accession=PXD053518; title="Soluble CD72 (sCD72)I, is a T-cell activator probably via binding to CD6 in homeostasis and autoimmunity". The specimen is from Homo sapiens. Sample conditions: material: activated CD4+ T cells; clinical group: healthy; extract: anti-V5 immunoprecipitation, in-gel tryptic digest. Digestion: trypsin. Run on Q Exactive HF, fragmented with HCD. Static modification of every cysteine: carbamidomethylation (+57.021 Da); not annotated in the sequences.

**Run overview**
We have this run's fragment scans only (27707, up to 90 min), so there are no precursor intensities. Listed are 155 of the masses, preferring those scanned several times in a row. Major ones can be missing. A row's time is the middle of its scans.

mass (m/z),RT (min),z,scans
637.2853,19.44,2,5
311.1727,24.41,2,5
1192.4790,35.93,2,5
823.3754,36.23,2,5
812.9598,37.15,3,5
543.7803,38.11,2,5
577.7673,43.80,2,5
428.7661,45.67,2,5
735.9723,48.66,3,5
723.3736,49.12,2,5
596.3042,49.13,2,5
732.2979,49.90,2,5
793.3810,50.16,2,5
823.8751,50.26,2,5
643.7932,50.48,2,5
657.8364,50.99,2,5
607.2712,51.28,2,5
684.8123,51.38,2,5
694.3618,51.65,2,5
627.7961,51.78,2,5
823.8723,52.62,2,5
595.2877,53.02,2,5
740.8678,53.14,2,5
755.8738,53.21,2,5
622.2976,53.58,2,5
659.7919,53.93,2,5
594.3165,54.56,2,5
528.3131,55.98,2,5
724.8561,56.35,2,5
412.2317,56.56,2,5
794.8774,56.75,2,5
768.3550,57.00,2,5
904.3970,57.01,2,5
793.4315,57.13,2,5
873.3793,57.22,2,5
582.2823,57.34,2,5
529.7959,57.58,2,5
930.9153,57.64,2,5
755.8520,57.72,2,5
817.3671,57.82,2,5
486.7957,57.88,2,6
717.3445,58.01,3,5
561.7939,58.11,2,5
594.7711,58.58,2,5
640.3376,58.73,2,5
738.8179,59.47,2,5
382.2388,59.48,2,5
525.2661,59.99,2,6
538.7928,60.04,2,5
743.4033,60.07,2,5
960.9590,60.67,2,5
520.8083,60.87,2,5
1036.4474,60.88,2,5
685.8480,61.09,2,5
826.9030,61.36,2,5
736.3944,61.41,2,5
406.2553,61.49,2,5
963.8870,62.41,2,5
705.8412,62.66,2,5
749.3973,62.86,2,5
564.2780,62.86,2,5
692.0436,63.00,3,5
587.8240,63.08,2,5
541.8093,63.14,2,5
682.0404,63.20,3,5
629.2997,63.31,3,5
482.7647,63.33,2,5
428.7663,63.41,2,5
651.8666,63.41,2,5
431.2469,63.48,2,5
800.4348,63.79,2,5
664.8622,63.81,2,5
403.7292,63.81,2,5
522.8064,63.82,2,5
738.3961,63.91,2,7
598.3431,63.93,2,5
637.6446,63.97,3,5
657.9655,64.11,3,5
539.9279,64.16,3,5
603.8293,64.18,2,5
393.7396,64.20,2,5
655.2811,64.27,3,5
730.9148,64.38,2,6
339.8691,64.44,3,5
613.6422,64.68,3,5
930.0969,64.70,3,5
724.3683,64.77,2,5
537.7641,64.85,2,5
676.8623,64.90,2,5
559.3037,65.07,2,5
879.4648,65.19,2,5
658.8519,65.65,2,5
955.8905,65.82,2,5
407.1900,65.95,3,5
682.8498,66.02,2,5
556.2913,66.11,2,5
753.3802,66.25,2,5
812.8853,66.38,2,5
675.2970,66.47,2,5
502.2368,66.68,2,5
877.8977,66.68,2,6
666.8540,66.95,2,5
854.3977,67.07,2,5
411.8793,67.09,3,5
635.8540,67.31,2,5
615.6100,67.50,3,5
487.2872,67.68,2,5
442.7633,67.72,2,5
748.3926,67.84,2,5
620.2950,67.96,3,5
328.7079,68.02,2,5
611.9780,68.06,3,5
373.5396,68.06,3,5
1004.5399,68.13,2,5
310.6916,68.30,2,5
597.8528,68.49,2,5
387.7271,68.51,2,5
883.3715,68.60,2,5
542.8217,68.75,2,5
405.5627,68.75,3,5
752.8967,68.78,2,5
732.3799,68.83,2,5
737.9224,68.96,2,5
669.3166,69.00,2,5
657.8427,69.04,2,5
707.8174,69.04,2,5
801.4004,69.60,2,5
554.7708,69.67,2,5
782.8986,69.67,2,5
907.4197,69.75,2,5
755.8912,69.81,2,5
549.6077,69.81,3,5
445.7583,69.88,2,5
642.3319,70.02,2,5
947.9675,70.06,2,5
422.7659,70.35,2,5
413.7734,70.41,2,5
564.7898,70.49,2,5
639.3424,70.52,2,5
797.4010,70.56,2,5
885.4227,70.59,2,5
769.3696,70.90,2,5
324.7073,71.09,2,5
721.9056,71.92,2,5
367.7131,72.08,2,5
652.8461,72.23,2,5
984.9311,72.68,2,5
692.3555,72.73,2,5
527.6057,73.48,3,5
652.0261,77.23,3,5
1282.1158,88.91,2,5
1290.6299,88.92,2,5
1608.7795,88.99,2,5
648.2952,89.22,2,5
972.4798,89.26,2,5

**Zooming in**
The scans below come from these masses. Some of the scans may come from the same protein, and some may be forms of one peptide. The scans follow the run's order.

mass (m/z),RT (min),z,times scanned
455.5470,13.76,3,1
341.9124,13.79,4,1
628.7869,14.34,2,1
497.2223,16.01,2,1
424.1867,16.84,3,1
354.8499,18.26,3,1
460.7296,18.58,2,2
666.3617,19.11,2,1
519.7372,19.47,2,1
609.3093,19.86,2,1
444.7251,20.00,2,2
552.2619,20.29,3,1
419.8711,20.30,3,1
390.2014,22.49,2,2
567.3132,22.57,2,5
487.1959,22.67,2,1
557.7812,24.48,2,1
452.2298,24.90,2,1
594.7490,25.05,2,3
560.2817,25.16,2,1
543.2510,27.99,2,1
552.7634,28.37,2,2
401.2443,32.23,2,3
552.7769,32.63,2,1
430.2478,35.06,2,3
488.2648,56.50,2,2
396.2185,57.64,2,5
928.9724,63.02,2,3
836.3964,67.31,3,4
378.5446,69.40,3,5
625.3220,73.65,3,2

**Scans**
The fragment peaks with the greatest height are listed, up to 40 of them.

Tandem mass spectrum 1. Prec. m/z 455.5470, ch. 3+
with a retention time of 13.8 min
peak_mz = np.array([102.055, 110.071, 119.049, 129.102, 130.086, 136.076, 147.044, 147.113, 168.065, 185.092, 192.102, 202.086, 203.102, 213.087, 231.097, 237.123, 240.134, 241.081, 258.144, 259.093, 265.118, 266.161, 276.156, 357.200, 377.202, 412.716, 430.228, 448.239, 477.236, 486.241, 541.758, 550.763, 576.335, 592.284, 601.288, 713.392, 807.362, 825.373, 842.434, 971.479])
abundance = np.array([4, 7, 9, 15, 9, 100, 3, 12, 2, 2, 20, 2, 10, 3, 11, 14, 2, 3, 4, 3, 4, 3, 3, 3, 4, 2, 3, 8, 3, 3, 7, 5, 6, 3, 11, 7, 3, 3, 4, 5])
Likeliest peptide: YTEEEHKATEK
P(correct): 99%
Protein: GTPase IMAP family member 4 (GIMAP4, Q9NUV9)
Assigned peaks: 102.055 is immonium E, 110.071 is immonium H, 129.102 is y1-H2O, 130.086 is y1-NH3, 136.076 is immonium Y, 147.113 is y1, 203.102 is TE-CO internal, 213.087 is TE-H2O internal, 231.097 is TE internal, 237.123 is a2, 241.081 is EE-H2O internal, 258.144 is y2-H2O, 259.093 is EE internal, 265.118 is b2, 266.161 is HK internal, 276.156 is y2, 357.200 is y6^2, 377.202 is y3, 412.716 is y7-H2O^2, 430.228 is y4-H2O, 448.239 is y4, 477.236 is y8-H2O^2, 486.241 is y8^2, 541.758 is y9-H2O^2, 550.763 is y9^2, 576.335 is y5, 592.284 is y10-H2O^2, 601.288 is y10^2, 713.392 is y6, 842.434 is y7, 971.479 is y8

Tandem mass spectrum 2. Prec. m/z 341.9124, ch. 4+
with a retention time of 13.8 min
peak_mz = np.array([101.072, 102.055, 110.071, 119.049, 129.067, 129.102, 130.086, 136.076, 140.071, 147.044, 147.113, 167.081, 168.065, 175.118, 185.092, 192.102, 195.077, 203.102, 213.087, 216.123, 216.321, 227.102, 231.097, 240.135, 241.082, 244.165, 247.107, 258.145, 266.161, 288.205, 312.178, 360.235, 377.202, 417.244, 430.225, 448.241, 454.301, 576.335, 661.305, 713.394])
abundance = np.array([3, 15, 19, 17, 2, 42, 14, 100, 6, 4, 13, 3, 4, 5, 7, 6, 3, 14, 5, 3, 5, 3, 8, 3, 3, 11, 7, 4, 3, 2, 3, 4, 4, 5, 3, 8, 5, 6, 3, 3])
The same neutral mass as scan 1, at another charge and at about the same time. Shared peaks include scan 1's y1, y3, y4, y5 and y6.
Likeliest peptide: YTEEEHKATEK
P(correct): 99%
Protein: GTPase IMAP family member 4 (GIMAP4, Q9NUV9)
Assigned peaks: 102.055 is immonium E, 110.071 is immonium H, 129.102 is y1-H2O, 130.086 is y1-NH3, 136.076 is immonium Y, 147.113 is y1, 203.102 is TE-CO internal, 213.087 is TE-H2O internal, 231.097 is TE internal, 247.107 is b2-H2O, 258.145 is y2-H2O, 266.161 is HK internal, 377.202 is y3, 430.225 is y4-H2O, 448.241 is y4, 576.335 is y5, 713.394 is y6

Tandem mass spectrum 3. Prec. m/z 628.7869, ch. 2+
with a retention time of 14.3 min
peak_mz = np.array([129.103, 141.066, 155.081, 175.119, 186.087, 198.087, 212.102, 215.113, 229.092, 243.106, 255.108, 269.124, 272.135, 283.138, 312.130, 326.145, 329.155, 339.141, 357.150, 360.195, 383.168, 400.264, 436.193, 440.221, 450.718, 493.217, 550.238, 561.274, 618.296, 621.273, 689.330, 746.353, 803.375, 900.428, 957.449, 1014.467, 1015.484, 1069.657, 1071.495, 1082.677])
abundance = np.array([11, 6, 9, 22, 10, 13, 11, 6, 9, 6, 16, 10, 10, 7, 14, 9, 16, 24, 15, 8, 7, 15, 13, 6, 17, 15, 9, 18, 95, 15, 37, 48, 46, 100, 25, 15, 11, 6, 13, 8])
Likeliest peptide: GGAGGGPGGAGGGSGQR
P(correct): 99%
Protein: Phosphofurin acidic cluster sorting protein 1 (PACS1, Q6VY07)
Assigned peaks: 155.081 is GP internal, 175.119 is y1, 186.087 is b3, 212.102 is GGP internal, 215.113 is a4, 243.106 is b4, 269.124 is GGGP internal, 283.138 is PGGA internal, 329.155 is a6, 339.141 is b6-H2O, 357.150 is b6, 360.195 is y3, 436.193 is b7-H2O, 450.718 is y11^2, 493.217 is b8-H2O, 550.238 is b9-H2O, 561.274 is y6, 618.296 is y7, 621.273 is b10-H2O, 689.330 is y8, 746.353 is y9, 803.375 is y10, 900.428 is y11, 957.449 is y12, 1014.467 is y13, 1071.495 is y14

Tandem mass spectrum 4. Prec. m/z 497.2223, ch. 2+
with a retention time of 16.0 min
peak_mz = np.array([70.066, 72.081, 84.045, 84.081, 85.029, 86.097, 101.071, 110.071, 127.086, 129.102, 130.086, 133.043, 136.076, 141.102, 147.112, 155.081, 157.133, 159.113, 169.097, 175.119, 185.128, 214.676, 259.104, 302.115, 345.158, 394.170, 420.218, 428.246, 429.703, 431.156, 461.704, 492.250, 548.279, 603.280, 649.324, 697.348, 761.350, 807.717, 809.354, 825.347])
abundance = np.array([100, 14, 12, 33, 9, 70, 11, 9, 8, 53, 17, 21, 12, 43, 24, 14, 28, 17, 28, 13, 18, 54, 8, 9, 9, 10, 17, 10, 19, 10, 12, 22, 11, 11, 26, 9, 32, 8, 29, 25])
Likeliest peptide: APGM(ox)EPTM(ox)K
P(correct): 99%
Protein: CCR4-NOT transcription complex subunit 2 (CNOT2, Q9NZN8)
Assigned peaks: 70.066 is immonium P, 84.045 is immonium E-H2O, 84.081 is immonium K-NH3, 129.102 is y1-H2O, 130.086 is y1-NH3, 141.102 is a2, 147.112 is y1, 169.097 is b2, 302.115 is PGM(ox) internal, 429.703 is y8-CH4SO^2, 431.156 is PGM(ox)E internal, 461.704 is y8^2, 492.250 is y4, 603.280 is y5-H2O, 761.350 is y7-CH4SO, 825.347 is y7

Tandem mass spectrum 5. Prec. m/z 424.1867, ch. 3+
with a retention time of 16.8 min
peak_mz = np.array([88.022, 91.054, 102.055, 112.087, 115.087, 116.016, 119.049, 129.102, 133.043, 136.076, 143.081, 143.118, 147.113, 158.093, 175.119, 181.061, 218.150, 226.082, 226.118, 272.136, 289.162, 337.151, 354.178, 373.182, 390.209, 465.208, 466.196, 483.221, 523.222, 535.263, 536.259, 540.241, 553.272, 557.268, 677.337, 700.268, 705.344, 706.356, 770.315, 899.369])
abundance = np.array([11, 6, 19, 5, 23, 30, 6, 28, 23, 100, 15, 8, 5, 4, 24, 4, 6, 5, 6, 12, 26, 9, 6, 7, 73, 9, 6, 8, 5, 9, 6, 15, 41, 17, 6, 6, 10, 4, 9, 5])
Likeliest peptide: ENKEGCYTNR
P(correct): 99%
Protein: GTPase IMAP family member 4 (GIMAP4, Q9NUV9)
Assigned peaks: 102.055 is a1, 112.087 is immonium R-NH3, 133.043 is immonium C(cam), 136.076 is immonium Y, 158.093 is y1-NH3, 175.119 is y1, 226.082 is b2-H2O, 272.136 is y2-NH3, 289.162 is y2, 354.178 is b3-H2O, 373.182 is y3-NH3, 390.209 is y3, 483.221 is b4-H2O, 535.263 is y4-H2O, 540.241 is b5-H2O, 553.272 is y4, 700.268 is b6-H2O, 899.369 is y7

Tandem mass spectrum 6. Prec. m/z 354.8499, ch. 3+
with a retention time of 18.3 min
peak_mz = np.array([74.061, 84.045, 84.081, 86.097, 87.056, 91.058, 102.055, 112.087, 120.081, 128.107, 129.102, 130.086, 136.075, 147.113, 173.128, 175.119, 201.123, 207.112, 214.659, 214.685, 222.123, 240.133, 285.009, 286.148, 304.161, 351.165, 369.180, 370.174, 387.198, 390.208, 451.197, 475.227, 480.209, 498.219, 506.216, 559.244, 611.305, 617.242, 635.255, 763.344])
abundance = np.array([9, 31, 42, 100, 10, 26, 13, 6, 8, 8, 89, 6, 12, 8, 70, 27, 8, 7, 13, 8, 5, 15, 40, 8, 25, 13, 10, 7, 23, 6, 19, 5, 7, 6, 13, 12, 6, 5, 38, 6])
Likeliest peptide: SIVKECGNR
P(correct): 99%
Protein: GTPase IMAP family member 7 (GIMAP7, Q8NHV1)
Assigned peaks: 84.045 is immonium E-H2O, 84.081 is immonium K-NH3, 86.097 is immonium L/I, 87.056 is immonium N, 102.055 is immonium E, 112.087 is immonium R-NH3, 173.128 is a2, 175.119 is y1, 201.123 is b2, 506.216 is y4, 617.242 is y5-H2O, 635.255 is y5, 763.344 is y6

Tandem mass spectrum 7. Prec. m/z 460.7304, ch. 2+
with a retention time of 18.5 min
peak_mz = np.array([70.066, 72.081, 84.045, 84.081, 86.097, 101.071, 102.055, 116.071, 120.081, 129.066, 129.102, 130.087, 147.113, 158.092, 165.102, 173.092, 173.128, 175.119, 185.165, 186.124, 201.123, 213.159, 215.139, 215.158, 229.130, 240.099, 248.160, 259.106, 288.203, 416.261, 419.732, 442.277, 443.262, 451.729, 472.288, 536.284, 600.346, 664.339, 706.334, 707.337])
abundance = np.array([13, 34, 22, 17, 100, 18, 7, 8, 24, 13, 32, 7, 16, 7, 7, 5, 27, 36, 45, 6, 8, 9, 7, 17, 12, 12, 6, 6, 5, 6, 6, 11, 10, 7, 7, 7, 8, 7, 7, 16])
Likeliest peptide: QQQTM(ox)LR
P(correct): 85%
Protein: Phosphofurin acidic cluster sorting protein 1 (PACS1, Q6VY07)
Assigned peaks: 84.045 is immonium Q-NH3, 86.097 is immonium L/I, 101.071 is a1, 158.092 is y1-NH3, 175.119 is y1, 229.130 is a2, 240.099 is b2-NH3, 288.203 is y2, 451.729 is prec-H2O^2, 472.288 is y4-CH4SO, 536.284 is y4, 600.346 is y5-CH4SO, 664.339 is y5

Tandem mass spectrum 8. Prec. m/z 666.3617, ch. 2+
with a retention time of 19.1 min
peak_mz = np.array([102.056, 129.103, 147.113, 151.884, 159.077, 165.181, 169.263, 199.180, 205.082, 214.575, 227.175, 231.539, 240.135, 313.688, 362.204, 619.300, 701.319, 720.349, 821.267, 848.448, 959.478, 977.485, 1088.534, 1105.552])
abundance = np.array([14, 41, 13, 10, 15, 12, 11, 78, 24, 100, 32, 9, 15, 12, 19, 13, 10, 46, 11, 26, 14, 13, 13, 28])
Likeliest peptide: LLEQKTQESQK
P(correct): 98%
Protein: BUB3-interacting and GLEBS motif-containing protein ZNF207 (ZNF207, O43670)
Assigned peaks: 102.056 is immonium E, 129.103 is y1-H2O, 147.113 is y1, 199.180 is a2, 227.175 is b2, 362.204 is y3, 619.300 is y5, 720.349 is y6, 848.448 is y7, 959.478 is y8-NH3, 1088.534 is y9-NH3, 1105.552 is y9

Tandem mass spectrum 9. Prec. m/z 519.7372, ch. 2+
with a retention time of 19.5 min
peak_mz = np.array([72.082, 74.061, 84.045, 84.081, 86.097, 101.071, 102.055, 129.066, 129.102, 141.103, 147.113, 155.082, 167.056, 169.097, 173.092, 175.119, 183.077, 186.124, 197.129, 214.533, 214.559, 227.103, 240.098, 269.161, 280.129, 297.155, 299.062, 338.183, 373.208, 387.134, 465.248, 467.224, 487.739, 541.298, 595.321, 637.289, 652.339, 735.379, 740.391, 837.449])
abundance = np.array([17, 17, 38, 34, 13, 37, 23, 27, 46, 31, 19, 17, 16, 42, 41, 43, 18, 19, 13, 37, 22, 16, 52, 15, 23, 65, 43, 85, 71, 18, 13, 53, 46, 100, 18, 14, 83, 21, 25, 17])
Likeliest peptide: (pyro)-QQM(ox)GKEYR
P(correct): 99%
Protein: 14-3-3 protein beta/alpha (YWHAB, P31946)
Assigned peaks: 84.045 is a1, 84.081 is immonium K-NH3, 101.071 is immonium Q, 102.055 is immonium E, 175.119 is y1, 240.098 is b2, 338.183 is y2, 387.134 is b3, 467.224 is y3, 487.739 is prec-CH4SO^2, 595.321 is y4, 637.289 is b6-CH4SO, 652.339 is y5, 735.379 is y6-CH4SO
Likely co-fragmented peptide: EAPAQPAPEK (2+), giving 147.113 is y1, 373.208 is y3, 541.298 is y5, 740.391 is y7, 837.449 is y8

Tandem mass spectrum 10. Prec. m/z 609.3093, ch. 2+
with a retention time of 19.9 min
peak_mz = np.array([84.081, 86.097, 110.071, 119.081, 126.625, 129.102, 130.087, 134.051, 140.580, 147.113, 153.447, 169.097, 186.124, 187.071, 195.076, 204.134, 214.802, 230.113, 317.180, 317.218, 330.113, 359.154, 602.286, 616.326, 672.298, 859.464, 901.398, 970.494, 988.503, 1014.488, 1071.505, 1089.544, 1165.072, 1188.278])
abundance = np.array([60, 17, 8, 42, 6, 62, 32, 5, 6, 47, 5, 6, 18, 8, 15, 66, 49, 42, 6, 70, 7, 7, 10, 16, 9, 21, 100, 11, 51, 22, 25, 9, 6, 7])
Likeliest peptide: TQESRPSDLGK
P(correct): 99%
Protein: Phosphatidylinositol 3,4,5-trisphosphate 5-phosphatase 1 (INPP5D, Q92835)
Assigned peaks: 84.081 is immonium K-NH3, 86.097 is immonium L/I, 129.102 is y1-H2O, 130.087 is y1-NH3, 147.113 is y1, 186.124 is y2-H2O, 204.134 is y2, 230.113 is b2, 317.218 is y3, 359.154 is b3, 602.286 is b5, 616.326 is y6, 859.464 is y8, 901.398 is b8, 970.494 is y9-H2O, 988.503 is y9, 1014.488 is b9, 1071.505 is b10

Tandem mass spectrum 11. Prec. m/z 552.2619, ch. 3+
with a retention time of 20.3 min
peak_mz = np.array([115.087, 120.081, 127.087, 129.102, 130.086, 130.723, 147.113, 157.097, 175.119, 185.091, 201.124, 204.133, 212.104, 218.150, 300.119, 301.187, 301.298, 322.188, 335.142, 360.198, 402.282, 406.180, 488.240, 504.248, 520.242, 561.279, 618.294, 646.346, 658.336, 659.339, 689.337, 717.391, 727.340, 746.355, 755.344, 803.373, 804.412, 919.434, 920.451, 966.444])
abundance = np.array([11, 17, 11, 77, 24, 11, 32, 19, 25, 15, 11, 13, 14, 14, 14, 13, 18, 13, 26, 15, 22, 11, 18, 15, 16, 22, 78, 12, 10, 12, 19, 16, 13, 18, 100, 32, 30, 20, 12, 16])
Relative to scan 3, the neutral mass is about 398.20 Da heavier. The peaks in common include that scan's y1, y3, y6, y7, y8, y9 and y10. Moved by the same mass: that scan's b6 to 755.344 (b9 here).
Likeliest peptide: (ac)-AERGGAGGGPGGAGGGSGQR
P(correct): 90%
Protein: Phosphofurin acidic cluster sorting protein 1 (PACS1, Q6VY07)
Assigned peaks: 175.119 is y1, 212.104 is GGP internal, 360.198 is y3, 504.248 is y5, 561.279 is y6, 618.294 is y7, 689.337 is y8, 746.355 is y9, 755.344 is b9, 803.373 is y10, 966.444 is b12

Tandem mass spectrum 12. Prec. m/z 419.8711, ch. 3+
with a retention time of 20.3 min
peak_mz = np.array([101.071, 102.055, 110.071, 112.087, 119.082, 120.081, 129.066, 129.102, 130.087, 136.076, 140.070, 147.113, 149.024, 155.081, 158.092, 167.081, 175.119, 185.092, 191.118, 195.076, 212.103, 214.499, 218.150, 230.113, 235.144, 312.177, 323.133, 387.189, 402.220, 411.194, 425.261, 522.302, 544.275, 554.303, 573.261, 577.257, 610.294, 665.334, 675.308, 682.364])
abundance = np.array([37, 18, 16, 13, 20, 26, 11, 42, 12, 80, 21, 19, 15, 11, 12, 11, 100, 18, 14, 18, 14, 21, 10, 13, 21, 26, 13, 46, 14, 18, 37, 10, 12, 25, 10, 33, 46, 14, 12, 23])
Likeliest peptide: QTQAM(ox)QELHR
P(correct): 99%
Protein: GTPase IMAP family member 4 (GIMAP4, Q9NUV9)
Assigned peaks: 101.071 is a1, 102.055 is immonium E, 110.071 is immonium H, 112.087 is immonium R-NH3, 158.092 is y1-NH3, 175.119 is y1, 212.103 is b2-H2O, 230.113 is b2, 312.177 is y2, 411.194 is b4-H2O, 425.261 is y3, 554.303 is y4, 665.334 is y5-NH3, 682.364 is y5

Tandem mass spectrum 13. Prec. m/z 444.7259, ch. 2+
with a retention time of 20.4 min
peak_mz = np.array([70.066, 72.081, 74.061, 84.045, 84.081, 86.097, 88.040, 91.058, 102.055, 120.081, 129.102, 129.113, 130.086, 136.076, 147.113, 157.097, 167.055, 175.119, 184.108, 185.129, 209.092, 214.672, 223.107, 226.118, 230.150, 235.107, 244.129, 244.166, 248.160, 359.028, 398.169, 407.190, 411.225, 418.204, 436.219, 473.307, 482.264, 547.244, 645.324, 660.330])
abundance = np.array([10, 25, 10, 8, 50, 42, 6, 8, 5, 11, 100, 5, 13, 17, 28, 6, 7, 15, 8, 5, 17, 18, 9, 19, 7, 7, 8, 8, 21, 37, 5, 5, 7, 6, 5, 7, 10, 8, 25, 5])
Likeliest peptide: DKYAYTK
P(correct): 98%
Protein: Phosphatidylinositol 3,4,5-trisphosphate 5-phosphatase 1 (INPP5D, Q92835)
Assigned peaks: 74.061 is immonium T, 84.081 is immonium K-NH3, 88.040 is a1, 129.102 is y1-H2O, 130.086 is y1-NH3, 136.076 is immonium Y, 147.113 is y1, 226.118 is b2-H2O, 230.150 is y2-H2O, 244.129 is b2, 248.160 is y2, 398.169 is YAY internal, 407.190 is b3, 411.225 is y3, 482.264 is y4, 645.324 is y5

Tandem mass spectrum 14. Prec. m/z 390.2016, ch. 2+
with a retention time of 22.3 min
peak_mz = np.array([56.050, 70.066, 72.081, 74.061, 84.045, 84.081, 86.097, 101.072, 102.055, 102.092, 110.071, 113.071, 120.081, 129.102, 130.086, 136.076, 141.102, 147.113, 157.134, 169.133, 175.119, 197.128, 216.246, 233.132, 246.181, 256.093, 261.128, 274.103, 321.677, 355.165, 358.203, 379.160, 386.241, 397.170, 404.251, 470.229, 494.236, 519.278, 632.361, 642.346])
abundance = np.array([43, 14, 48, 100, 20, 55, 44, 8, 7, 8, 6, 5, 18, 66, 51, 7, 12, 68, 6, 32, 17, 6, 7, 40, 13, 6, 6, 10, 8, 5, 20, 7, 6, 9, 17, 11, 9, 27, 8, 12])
Likeliest peptide: M(ox)LDGTVK
P(correct): 99%
Protein: Talin-1 (TLN1, Q9Y490)
Assigned peaks: 72.081 is immonium V, 74.061 is immonium T, 84.081 is immonium K-NH3, 86.097 is immonium L/I, 129.102 is y1-H2O, 130.086 is y1-NH3, 147.113 is y1, 197.128 is b2-CH4SO, 233.132 is a2, 246.181 is y2, 256.093 is DGT-H2O internal, 261.128 is b2, 274.103 is DGT internal, 358.203 is prec-CH4SO^2, 386.241 is y4-H2O, 404.251 is y4, 519.278 is y5, 632.361 is y6

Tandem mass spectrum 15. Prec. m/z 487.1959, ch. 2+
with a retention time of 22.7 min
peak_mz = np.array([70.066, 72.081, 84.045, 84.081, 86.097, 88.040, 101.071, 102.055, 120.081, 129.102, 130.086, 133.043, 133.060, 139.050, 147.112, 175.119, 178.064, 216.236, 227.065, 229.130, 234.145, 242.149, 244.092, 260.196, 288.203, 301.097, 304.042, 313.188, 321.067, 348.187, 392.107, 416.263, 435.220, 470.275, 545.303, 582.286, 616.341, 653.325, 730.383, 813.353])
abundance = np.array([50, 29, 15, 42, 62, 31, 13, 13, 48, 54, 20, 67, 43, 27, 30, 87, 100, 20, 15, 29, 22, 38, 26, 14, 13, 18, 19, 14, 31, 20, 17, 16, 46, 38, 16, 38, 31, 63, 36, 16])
Likeliest peptide: CCAFSNSK
P(correct): 99%
Protein: GTPase IMAP family member 7 (GIMAP7, Q8NHV1)
Assigned peaks: 84.081 is immonium K-NH3, 120.081 is immonium F, 129.102 is y1-H2O, 130.086 is y1-NH3, 133.043 is a1, 147.112 is y1, 234.145 is y2, 321.067 is b2, 348.187 is y3, 392.107 is b3, 435.220 is y4, 582.286 is y5, 653.325 is y6, 813.353 is y7

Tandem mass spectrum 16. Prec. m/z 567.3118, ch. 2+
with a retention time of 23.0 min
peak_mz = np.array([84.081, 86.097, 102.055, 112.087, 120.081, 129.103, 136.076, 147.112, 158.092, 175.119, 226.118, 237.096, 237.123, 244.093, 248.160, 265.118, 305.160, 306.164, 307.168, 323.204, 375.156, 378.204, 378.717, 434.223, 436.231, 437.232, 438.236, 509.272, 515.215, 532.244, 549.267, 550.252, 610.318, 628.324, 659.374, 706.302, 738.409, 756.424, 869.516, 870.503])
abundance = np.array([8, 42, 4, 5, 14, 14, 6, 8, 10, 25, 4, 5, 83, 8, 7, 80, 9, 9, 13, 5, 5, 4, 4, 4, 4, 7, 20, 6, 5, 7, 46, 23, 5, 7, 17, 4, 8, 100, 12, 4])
Likeliest peptide: TYIPPKGETK
P(correct): 99%
Protein: High mobility group protein B1 (HMGB1, P09429) (or a close relative)
Assigned peaks: 84.081 is immonium K-NH3, 86.097 is immonium L/I, 102.055 is immonium E, 129.103 is y1-H2O, 136.076 is immonium Y, 147.112 is y1, 237.123 is a2, 248.160 is y2, 265.118 is b2, 378.204 is b3, 378.717 is y7^2, 434.223 is y4, 509.272 is PPKGE internal, 610.318 is PPKGET internal, 659.374 is y6, 738.409 is y7-H2O, 756.424 is y7, 869.516 is y8

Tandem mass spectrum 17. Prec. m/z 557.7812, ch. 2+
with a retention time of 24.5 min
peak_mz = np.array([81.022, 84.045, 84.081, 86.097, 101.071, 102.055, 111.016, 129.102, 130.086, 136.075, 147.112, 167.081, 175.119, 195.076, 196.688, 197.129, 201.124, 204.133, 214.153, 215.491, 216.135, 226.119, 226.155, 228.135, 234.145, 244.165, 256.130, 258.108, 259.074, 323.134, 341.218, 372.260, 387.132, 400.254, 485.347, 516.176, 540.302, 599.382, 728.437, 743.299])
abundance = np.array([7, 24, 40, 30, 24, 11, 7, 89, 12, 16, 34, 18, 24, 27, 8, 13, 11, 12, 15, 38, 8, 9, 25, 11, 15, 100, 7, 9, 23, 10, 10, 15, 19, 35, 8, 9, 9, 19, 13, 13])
Likeliest peptide: (pyro)-QM(ox)QENLKPK
P(correct): 99%
Protein: Protein-tyrosine kinase 2-beta (PTK2B, Q14289)
Assigned peaks: 84.045 is a1, 84.081 is immonium K-NH3, 86.097 is immonium L/I, 101.071 is immonium Q, 102.055 is immonium E, 129.102 is y1-H2O, 130.086 is y1-NH3, 147.112 is y1, 195.076 is b2-CH4SO, 226.155 is y2-H2O, 244.165 is y2, 259.074 is b2, 323.134 is b3-CH4SO, 372.260 is y3, 387.132 is b3, 485.347 is y4, 516.176 is b4, 599.382 is y5, 728.437 is y6, 743.299 is b6

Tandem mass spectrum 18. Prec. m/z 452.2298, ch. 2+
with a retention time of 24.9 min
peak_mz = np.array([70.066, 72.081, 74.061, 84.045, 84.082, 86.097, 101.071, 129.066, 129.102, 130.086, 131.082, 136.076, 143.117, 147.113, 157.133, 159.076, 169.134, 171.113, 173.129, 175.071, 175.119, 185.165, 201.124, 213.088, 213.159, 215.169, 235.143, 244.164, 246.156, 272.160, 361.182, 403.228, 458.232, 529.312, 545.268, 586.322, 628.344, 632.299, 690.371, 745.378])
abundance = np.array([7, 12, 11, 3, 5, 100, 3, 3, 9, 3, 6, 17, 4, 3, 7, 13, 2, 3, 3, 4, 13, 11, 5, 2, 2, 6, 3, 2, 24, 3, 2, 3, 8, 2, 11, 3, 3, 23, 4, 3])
Likeliest peptide: TGLSSPDAR
P(correct): 99%
Protein: Nuclear factor of activated T-cells, cytoplasmic 2 (NFATC2, Q13469)
Assigned peaks: 70.066 is immonium P, 74.061 is a1, 86.097 is immonium L/I, 131.082 is a2, 143.117 is GL-CO internal, 159.076 is b2, 171.113 is GL internal, 173.129 is LS-CO internal, 175.071 is SS internal, 175.119 is y1, 201.124 is LS internal, 213.088 is PD internal, 244.164 is a3, 246.156 is y2, 272.160 is b3, 361.182 is y3, 458.232 is y4, 545.268 is y5, 632.299 is y6, 745.378 is y7

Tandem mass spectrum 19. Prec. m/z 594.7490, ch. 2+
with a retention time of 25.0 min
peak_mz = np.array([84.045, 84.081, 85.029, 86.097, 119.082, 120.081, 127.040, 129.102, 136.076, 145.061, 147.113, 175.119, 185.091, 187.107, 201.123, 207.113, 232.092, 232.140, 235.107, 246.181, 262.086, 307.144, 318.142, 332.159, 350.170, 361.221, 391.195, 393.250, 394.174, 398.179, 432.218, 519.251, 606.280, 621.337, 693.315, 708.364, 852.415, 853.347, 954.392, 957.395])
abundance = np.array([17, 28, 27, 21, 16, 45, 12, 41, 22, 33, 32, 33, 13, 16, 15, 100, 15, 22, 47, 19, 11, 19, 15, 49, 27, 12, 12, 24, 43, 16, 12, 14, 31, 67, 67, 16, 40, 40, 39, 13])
Likeliest peptide: SFTCSSSAEGR
P(correct): 99%
Protein: Phosphatidylinositol 3,4,5-trisphosphate 5-phosphatase 1 (INPP5D, Q92835)
Assigned peaks: 84.045 is immonium E-H2O, 120.081 is immonium F, 175.119 is y1, 207.113 is a2, 232.140 is y2, 235.107 is b2, 262.086 is TC internal, 318.142 is b3-H2O, 432.218 is y4, 519.251 is y5, 606.280 is y6, 693.315 is y7, 853.347 is y8, 954.392 is y9

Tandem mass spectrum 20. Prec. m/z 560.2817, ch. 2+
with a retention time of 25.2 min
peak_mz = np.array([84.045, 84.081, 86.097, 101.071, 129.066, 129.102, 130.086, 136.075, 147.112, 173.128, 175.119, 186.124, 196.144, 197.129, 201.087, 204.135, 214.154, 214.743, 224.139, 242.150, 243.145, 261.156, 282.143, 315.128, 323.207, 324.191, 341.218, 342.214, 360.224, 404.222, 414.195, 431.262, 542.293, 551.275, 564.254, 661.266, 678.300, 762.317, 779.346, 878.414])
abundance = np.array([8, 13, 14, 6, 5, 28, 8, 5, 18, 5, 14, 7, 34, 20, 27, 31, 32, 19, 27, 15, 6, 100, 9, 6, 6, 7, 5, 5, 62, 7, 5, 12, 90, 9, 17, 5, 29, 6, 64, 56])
Likeliest peptide: QLVTNCTQR
P(correct): 99%
Protein: G protein-coupled receptor kinase 6 (GRK6, P43250)
Assigned peaks: 84.045 is immonium Q-NH3, 86.097 is immonium L/I, 101.071 is a1, 175.119 is y1, 214.154 is a2, 224.139 is b2-H2O, 242.150 is b2, 323.207 is b3-H2O, 324.191 is b3-NH3, 341.218 is b3, 404.222 is y3, 551.275 is prec-H2O^2, 564.254 is y4, 661.266 is y5-NH3, 678.300 is y5, 762.317 is y6-NH3, 779.346 is y6, 878.414 is y7

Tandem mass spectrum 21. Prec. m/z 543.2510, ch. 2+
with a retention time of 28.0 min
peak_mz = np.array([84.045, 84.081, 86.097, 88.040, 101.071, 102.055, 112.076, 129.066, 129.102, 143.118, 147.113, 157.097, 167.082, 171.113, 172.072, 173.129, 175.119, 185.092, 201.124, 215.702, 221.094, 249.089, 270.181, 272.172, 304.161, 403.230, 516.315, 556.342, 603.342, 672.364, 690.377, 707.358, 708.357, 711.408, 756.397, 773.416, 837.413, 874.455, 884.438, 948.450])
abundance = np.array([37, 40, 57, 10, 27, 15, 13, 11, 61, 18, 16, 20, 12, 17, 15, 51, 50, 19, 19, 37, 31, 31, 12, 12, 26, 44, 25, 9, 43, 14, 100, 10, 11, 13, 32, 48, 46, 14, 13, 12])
Likeliest peptide: M(ox)TM(ox)SSLVER
P(correct): 99%
Protein: Myotubularin-related protein 5 (SBF1, O95248)
Assigned peaks: 84.045 is immonium E-H2O, 86.097 is immonium L/I, 102.055 is immonium E, 173.129 is SL-CO internal, 175.119 is y1, 185.092 is b2-CH4SO, 201.124 is SL internal, 221.094 is a2, 249.089 is b2, 304.161 is y2, 403.230 is y3, 516.315 is y4, 603.342 is y5, 672.364 is y6-H2O, 690.377 is y6, 773.416 is y7-CH4SO, 837.413 is y7

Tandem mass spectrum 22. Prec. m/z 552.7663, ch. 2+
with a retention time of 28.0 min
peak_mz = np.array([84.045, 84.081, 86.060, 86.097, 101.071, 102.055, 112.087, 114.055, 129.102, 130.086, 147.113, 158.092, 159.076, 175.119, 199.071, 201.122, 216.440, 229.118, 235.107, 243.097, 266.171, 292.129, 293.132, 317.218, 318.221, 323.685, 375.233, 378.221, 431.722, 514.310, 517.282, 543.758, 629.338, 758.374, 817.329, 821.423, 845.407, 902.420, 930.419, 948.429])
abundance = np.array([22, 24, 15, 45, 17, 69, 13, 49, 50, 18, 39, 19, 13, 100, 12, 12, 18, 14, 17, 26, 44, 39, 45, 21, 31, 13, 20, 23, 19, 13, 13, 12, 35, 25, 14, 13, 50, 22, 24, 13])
Likeliest peptide: (ac)-AESEDRSLR
P(correct): 99%
Protein: GTPase IMAP family member 7 (GIMAP7, Q8NHV1)
Assigned peaks: 84.045 is immonium E-H2O, 86.060 is a1, 86.097 is immonium L/I, 102.055 is immonium E, 112.087 is immonium R-NH3, 114.055 is b1, 158.092 is y1-NH3, 175.119 is y1, 201.122 is SL internal, 243.097 is b2, 266.171 is y4^2, 323.685 is y5^2, 375.233 is y3, 431.722 is y7^2, 514.310 is y4-NH3, 543.758 is prec-H2O^2, 629.338 is y5-NH3, 758.374 is y6-NH3, 817.329 is b7, 845.407 is y7-NH3, 902.420 is a8, 930.419 is b8

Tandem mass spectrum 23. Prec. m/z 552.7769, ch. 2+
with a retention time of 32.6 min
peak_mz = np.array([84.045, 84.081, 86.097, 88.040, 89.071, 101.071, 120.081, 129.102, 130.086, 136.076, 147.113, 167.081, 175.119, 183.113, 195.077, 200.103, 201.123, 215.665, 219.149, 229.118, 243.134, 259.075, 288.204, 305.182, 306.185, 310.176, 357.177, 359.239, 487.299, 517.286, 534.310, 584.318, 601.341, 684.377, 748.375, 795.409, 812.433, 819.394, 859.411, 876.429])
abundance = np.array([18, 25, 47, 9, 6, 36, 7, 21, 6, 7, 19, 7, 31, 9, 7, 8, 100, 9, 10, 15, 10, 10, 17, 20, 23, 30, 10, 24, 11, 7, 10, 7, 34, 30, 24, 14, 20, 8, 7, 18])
Likeliest peptide: DLQM(ox)NQALR
P(correct): 99%
Protein: TRAF3-interacting JNK-activating modulator (TRAF3IP3, Q9Y228)
Assigned peaks: 84.045 is immonium Q-NH3, 86.097 is immonium L/I, 88.040 is a1, 101.071 is immonium Q, 175.119 is y1, 200.103 is QA internal, 201.123 is a2, 229.118 is b2, 288.204 is y2, 357.177 is b3, 359.239 is y3, 487.299 is y4, 584.318 is y5-NH3, 601.341 is y5, 684.377 is y6-CH4SO, 748.375 is y6, 812.433 is y7-CH4SO, 859.411 is y7-NH3, 876.429 is y7

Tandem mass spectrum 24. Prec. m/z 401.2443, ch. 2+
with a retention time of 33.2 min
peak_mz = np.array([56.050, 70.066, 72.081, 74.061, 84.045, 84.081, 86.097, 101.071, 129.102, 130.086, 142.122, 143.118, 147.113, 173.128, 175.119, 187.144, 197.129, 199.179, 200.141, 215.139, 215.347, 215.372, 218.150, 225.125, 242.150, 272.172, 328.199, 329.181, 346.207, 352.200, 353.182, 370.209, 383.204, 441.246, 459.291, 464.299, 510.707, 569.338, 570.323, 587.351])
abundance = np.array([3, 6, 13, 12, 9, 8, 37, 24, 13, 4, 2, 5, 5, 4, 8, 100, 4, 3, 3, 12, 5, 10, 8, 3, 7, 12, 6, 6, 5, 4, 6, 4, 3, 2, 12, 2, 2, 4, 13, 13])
Likeliest peptide: TLQLQAK
P(correct): 99%
Protein: TRAF3-interacting JNK-activating modulator (TRAF3IP3, Q9Y228)
Assigned peaks: 74.061 is a1, 84.045 is immonium Q-NH3, 84.081 is immonium K-NH3, 86.097 is immonium L/I, 101.071 is immonium Q, 129.102 is y1-H2O, 130.086 is y1-NH3, 147.113 is y1, 187.144 is a2, 197.129 is b2-H2O, 200.141 is y2-H2O, 215.139 is b2, 218.150 is y2, 242.150 is LQ internal, 328.199 is y3-H2O, 329.181 is y3-NH3, 346.207 is y3, 370.209 is QLQ internal, 441.246 is QLQA internal, 459.291 is y4, 570.323 is y5-NH3, 587.351 is y5

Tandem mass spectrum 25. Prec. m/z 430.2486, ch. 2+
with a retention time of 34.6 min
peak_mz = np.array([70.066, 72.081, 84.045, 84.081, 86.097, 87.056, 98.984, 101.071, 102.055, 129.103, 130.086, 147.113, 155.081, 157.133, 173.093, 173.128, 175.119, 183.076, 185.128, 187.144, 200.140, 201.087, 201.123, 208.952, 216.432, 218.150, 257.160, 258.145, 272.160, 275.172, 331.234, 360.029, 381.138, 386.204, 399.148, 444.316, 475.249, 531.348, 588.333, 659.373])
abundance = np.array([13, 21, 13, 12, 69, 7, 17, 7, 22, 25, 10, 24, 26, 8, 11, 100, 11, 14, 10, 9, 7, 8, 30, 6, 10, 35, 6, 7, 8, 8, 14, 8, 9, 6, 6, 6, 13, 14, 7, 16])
Likeliest peptide: SLALAEQK
P(correct): 99%
Protein: TRAF3-interacting JNK-activating modulator (TRAF3IP3, Q9Y228)
Assigned peaks: 84.045 is immonium E-H2O, 84.081 is immonium K-NH3, 86.097 is immonium L/I, 101.071 is immonium Q, 102.055 is immonium E, 129.103 is y1-H2O, 130.086 is y1-NH3, 147.113 is y1, 157.133 is LA-CO internal, 173.093 is AE-CO internal, 173.128 is a2, 183.076 is AE-H2O internal, 185.128 is LA internal, 201.087 is AE internal, 201.123 is b2, 257.160 is y2-H2O, 258.145 is y2-NH3, 272.160 is b3, 275.172 is y2, 386.204 is y3-H2O, 475.249 is y4, 588.333 is y5, 659.373 is y6

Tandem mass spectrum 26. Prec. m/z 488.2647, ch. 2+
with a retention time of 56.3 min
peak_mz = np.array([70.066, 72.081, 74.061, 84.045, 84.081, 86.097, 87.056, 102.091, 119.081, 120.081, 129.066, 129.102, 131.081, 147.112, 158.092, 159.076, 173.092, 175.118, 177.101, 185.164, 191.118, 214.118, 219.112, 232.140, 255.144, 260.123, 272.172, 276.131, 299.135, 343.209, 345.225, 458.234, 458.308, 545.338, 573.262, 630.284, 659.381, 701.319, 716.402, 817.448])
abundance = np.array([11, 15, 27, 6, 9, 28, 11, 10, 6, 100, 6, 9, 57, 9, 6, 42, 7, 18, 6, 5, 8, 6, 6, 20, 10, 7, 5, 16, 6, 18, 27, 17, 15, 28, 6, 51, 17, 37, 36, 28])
Likeliest peptide: SATGNSILGR
P(correct): 99%
Protein: GTPase IMAP family member 4 (GIMAP4, Q9NUV9) (or a close relative)
Assigned peaks: 74.061 is immonium T, 86.097 is immonium L/I, 87.056 is immonium N, 131.081 is a2, 158.092 is y1-NH3, 159.076 is b2, 173.092 is AT internal, 175.118 is y1, 232.140 is y2, 260.123 is b3, 299.135 is b4-H2O, 345.225 is y3, 458.308 is y4, 545.338 is y5, 659.381 is y6, 716.402 is y7, 817.448 is y8

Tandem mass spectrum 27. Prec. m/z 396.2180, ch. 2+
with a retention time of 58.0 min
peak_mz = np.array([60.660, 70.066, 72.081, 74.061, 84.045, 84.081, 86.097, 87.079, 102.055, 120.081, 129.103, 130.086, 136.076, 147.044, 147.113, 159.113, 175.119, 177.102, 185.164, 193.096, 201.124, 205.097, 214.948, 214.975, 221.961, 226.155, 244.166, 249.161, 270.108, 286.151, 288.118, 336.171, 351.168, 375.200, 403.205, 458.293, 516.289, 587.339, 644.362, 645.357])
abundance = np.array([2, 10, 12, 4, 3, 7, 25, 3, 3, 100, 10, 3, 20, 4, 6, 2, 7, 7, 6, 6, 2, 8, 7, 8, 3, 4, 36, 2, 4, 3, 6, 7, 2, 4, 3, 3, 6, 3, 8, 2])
Likeliest peptide: FGETLPK
P(correct): 99%
Protein: Phosphatidylinositol 3,4,5-trisphosphate 5-phosphatase 1 (INPP5D, Q92835)
Assigned peaks: 70.066 is immonium P, 74.061 is immonium T, 84.045 is immonium E-H2O, 84.081 is immonium K-NH3, 86.097 is immonium L/I, 102.055 is immonium E, 120.081 is immonium F, 129.103 is y1-H2O, 130.086 is y1-NH3, 147.113 is y1, 177.102 is a2, 205.097 is b2, 226.155 is y2-H2O, 244.166 is y2, 270.108 is GET-H2O internal, 288.118 is GET internal, 458.293 is y4, 587.339 is y5, 644.362 is y6

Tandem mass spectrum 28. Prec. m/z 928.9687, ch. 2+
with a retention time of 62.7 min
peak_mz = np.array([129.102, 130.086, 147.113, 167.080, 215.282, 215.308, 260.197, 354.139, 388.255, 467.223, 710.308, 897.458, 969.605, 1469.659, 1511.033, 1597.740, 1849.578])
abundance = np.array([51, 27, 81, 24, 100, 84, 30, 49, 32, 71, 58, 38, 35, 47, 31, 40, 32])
Likeliest peptide: (pyro)-QGANINEIRQM(ox)SGAQIK
P(correct): 90%
Protein: Poly(rC)-binding protein 1 (PCBP1, Q15365)
Assigned peaks: 129.102 is y1-H2O, 130.086 is y1-NH3, 147.113 is y1, 260.197 is y2, 354.139 is b4, 388.255 is y3, 467.223 is b5, 710.308 is b7, 1469.659 is b14, 1597.740 is b15

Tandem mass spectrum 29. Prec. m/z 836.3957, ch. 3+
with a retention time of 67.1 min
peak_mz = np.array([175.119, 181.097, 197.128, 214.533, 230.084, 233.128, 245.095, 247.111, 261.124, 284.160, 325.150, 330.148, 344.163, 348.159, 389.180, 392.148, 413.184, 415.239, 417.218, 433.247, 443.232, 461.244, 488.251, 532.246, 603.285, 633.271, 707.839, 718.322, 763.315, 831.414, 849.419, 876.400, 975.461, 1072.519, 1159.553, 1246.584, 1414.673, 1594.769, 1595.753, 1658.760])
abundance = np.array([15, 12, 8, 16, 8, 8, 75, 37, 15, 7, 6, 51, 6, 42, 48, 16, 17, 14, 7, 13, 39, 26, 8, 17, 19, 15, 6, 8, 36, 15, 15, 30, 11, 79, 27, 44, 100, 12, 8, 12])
Likeliest peptide: VM(ox)TIPYQPM(ox)PASSPVICAGGQDR
P(correct): 99%
Protein: Poly(rC)-binding protein 1 (PCBP1, Q15365)
Assigned peaks: 175.119 is y1, 197.128 is PV internal, 233.128 is PY-CO internal, 245.095 is PM(ox) internal, 247.111 is b2, 261.124 is PY internal, 284.160 is b3-CH4SO, 330.148 is b3-H2O, 348.159 is b3, 389.180 is PYQ internal, 413.184 is PM(ox)PA internal, 433.247 is a4, 443.232 is b4-H2O, 461.244 is b4, 532.246 is y5, 603.285 is y6, 633.271 is PYQPM(ox) internal, 707.839 is y14^2, 763.315 is y7, 831.414 is b7-H2O, 849.419 is b7, 876.400 is y8, 975.461 is y9, 1072.519 is y10, 1159.553 is y11, 1246.584 is y12, 1414.673 is y14, 1594.769 is y16-CH4SO, 1658.760 is y16

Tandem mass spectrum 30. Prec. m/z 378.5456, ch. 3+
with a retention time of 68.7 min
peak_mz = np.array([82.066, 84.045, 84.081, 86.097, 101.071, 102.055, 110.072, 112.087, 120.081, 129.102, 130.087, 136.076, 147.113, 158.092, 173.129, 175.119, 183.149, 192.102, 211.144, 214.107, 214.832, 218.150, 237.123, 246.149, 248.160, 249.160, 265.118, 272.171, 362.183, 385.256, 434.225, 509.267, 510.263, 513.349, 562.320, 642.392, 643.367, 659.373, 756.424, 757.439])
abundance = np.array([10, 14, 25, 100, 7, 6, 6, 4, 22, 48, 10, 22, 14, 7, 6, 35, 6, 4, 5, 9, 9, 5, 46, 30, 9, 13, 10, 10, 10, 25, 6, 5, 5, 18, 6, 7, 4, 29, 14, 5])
Same neutral mass as scan 16, in a different charge state, but 46 min later. Recurring here: scan 16's b2, y1, y2, y4, y6 and y7.
Likeliest peptide: TYIPPKGETK
P(correct): 99%
Protein: High mobility group protein B1 (HMGB1, P09429) (or a close relative)
Assigned peaks: 84.045 is immonium E-H2O, 84.081 is immonium K-NH3, 86.097 is immonium L/I, 102.055 is immonium E, 129.102 is y1-H2O, 130.087 is y1-NH3, 136.076 is immonium Y, 147.113 is y1, 183.149 is IP-CO internal, 211.144 is IP internal, 237.123 is a2, 248.160 is y2, 265.118 is b2, 434.225 is y4, 562.320 is y5, 659.373 is y6, 756.424 is y7

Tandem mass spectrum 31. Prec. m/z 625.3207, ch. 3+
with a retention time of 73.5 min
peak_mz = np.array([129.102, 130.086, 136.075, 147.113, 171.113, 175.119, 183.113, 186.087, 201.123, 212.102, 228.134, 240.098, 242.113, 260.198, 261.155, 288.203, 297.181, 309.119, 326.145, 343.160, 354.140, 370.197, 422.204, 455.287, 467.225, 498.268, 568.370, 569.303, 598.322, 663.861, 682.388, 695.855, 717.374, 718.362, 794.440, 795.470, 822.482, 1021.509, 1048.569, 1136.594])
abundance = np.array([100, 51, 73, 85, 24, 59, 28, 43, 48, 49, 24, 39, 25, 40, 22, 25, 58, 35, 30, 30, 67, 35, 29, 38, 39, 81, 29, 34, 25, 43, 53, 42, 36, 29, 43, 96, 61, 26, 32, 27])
Likeliest peptide: QGANINEIRQM(ox)SGAQIK
P(correct): 90%
Protein: Poly(rC)-binding protein 1 (PCBP1, Q15365)
Assigned peaks: 129.102 is y1-H2O, 130.086 is y1-NH3, 147.113 is y1, 186.087 is b2, 240.098 is b3-NH3, 260.198 is y2, 354.140 is b4-NH3, 467.225 is b5-NH3, 663.861 is y12-CH4SO^2, 695.855 is y12^2

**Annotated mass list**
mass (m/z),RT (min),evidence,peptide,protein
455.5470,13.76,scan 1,YTEEEHKATEK,GIMAP4
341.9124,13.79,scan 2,YTEEEHKATEK,GIMAP4
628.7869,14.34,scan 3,GGAGGGPGGAGGGSGQR,PACS1
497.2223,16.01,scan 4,APGM(ox)EPTM(ox)K,CNOT2
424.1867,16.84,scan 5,ENKEGCYTNR,GIMAP4
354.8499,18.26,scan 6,SIVKECGNR,GIMAP7
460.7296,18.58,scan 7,QQQTM(ox)LR,PACS1
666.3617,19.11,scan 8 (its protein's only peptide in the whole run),LLEQKTQESQK,ZNF207 (rests on one peptide)
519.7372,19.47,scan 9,(pyro)-QQM(ox)GKEYR,YWHAB
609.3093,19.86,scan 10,TQESRPSDLGK,INPP5D
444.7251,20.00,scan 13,DKYAYTK,INPP5D
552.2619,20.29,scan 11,(ac)-AERGGAGGGPGGAGGGSGQR,PACS1
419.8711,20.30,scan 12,QTQAM(ox)QELHR,GIMAP4
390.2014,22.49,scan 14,M(ox)LDGTVK,TLN1
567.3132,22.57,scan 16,TYIPPKGETK,HMGB1 (or a close relative)
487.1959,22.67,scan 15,CCAFSNSK,GIMAP7
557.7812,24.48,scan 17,(pyro)-QM(ox)QENLKPK,PTK2B
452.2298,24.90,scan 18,TGLSSPDAR,NFATC2
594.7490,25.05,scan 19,SFTCSSSAEGR,INPP5D
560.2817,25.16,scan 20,QLVTNCTQR,GRK6
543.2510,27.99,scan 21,M(ox)TM(ox)SSLVER,SBF1
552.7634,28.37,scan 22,(ac)-AESEDRSLR,GIMAP7
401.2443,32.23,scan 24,TLQLQAK,TRAF3IP3
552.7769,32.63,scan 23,DLQM(ox)NQALR,TRAF3IP3
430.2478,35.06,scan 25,SLALAEQK,TRAF3IP3
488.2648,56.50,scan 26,SATGNSILGR,GIMAP4 (or a close relative)
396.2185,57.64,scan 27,FGETLPK,INPP5D
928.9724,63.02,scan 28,(pyro)-QGANINEIRQM(ox)SGAQIK,PCBP1
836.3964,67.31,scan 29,VM(ox)TIPYQPM(ox)PASSPVICAGGQDR,PCBP1
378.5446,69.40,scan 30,TYIPPKGETK,HMGB1 (or a close relative)
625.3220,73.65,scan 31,QGANINEIRQM(ox)SGAQIK,PCBP1

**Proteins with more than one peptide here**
- Scans 1, 2, 5, 12 and 26: 4 peptides of GTPase IMAP family member 4 (GIMAP4, Q9NUV9). These scans cover residues 44-53, 126-136, 215-224 and 236-245 of its 329 residues. 1 of the peptides could also come from a close relative.
- Scans 3, 7 and 11: 3 peptides of Phosphofurin acidic cluster sorting protein 1 (PACS1, Q6VY07). These scans cover residues 2-21 and 919-925 of its 963 residues.
- Scans 6, 15 and 22: 3 peptides of GTPase IMAP family member 7 (GIMAP7, Q8NHV1). These scans cover residues 2-10 and 155-171 of its 300 residues.
- Scans 10, 13, 19 and 27: 4 peptides of Phosphatidylinositol 3,4,5-trisphosphate 5-phosphatase 1 (INPP5D, Q92835). These scans cover residues 652-658, 780-786, 988-998 and 1085-1095 of its 1189 residues.
- Scans 23, 24 and 25: 3 peptides of TRAF3-interacting JNK-activating modulator (TRAF3IP3, Q9Y228). These scans cover residues 307-314, 357-365 and 474-480 of its 551 residues.
- Scans 28, 29 and 31: 2 peptides of Poly(rC)-binding protein 1 (PCBP1, Q15365). These scans cover residues 178-200 and 298-314 of its 356 residues.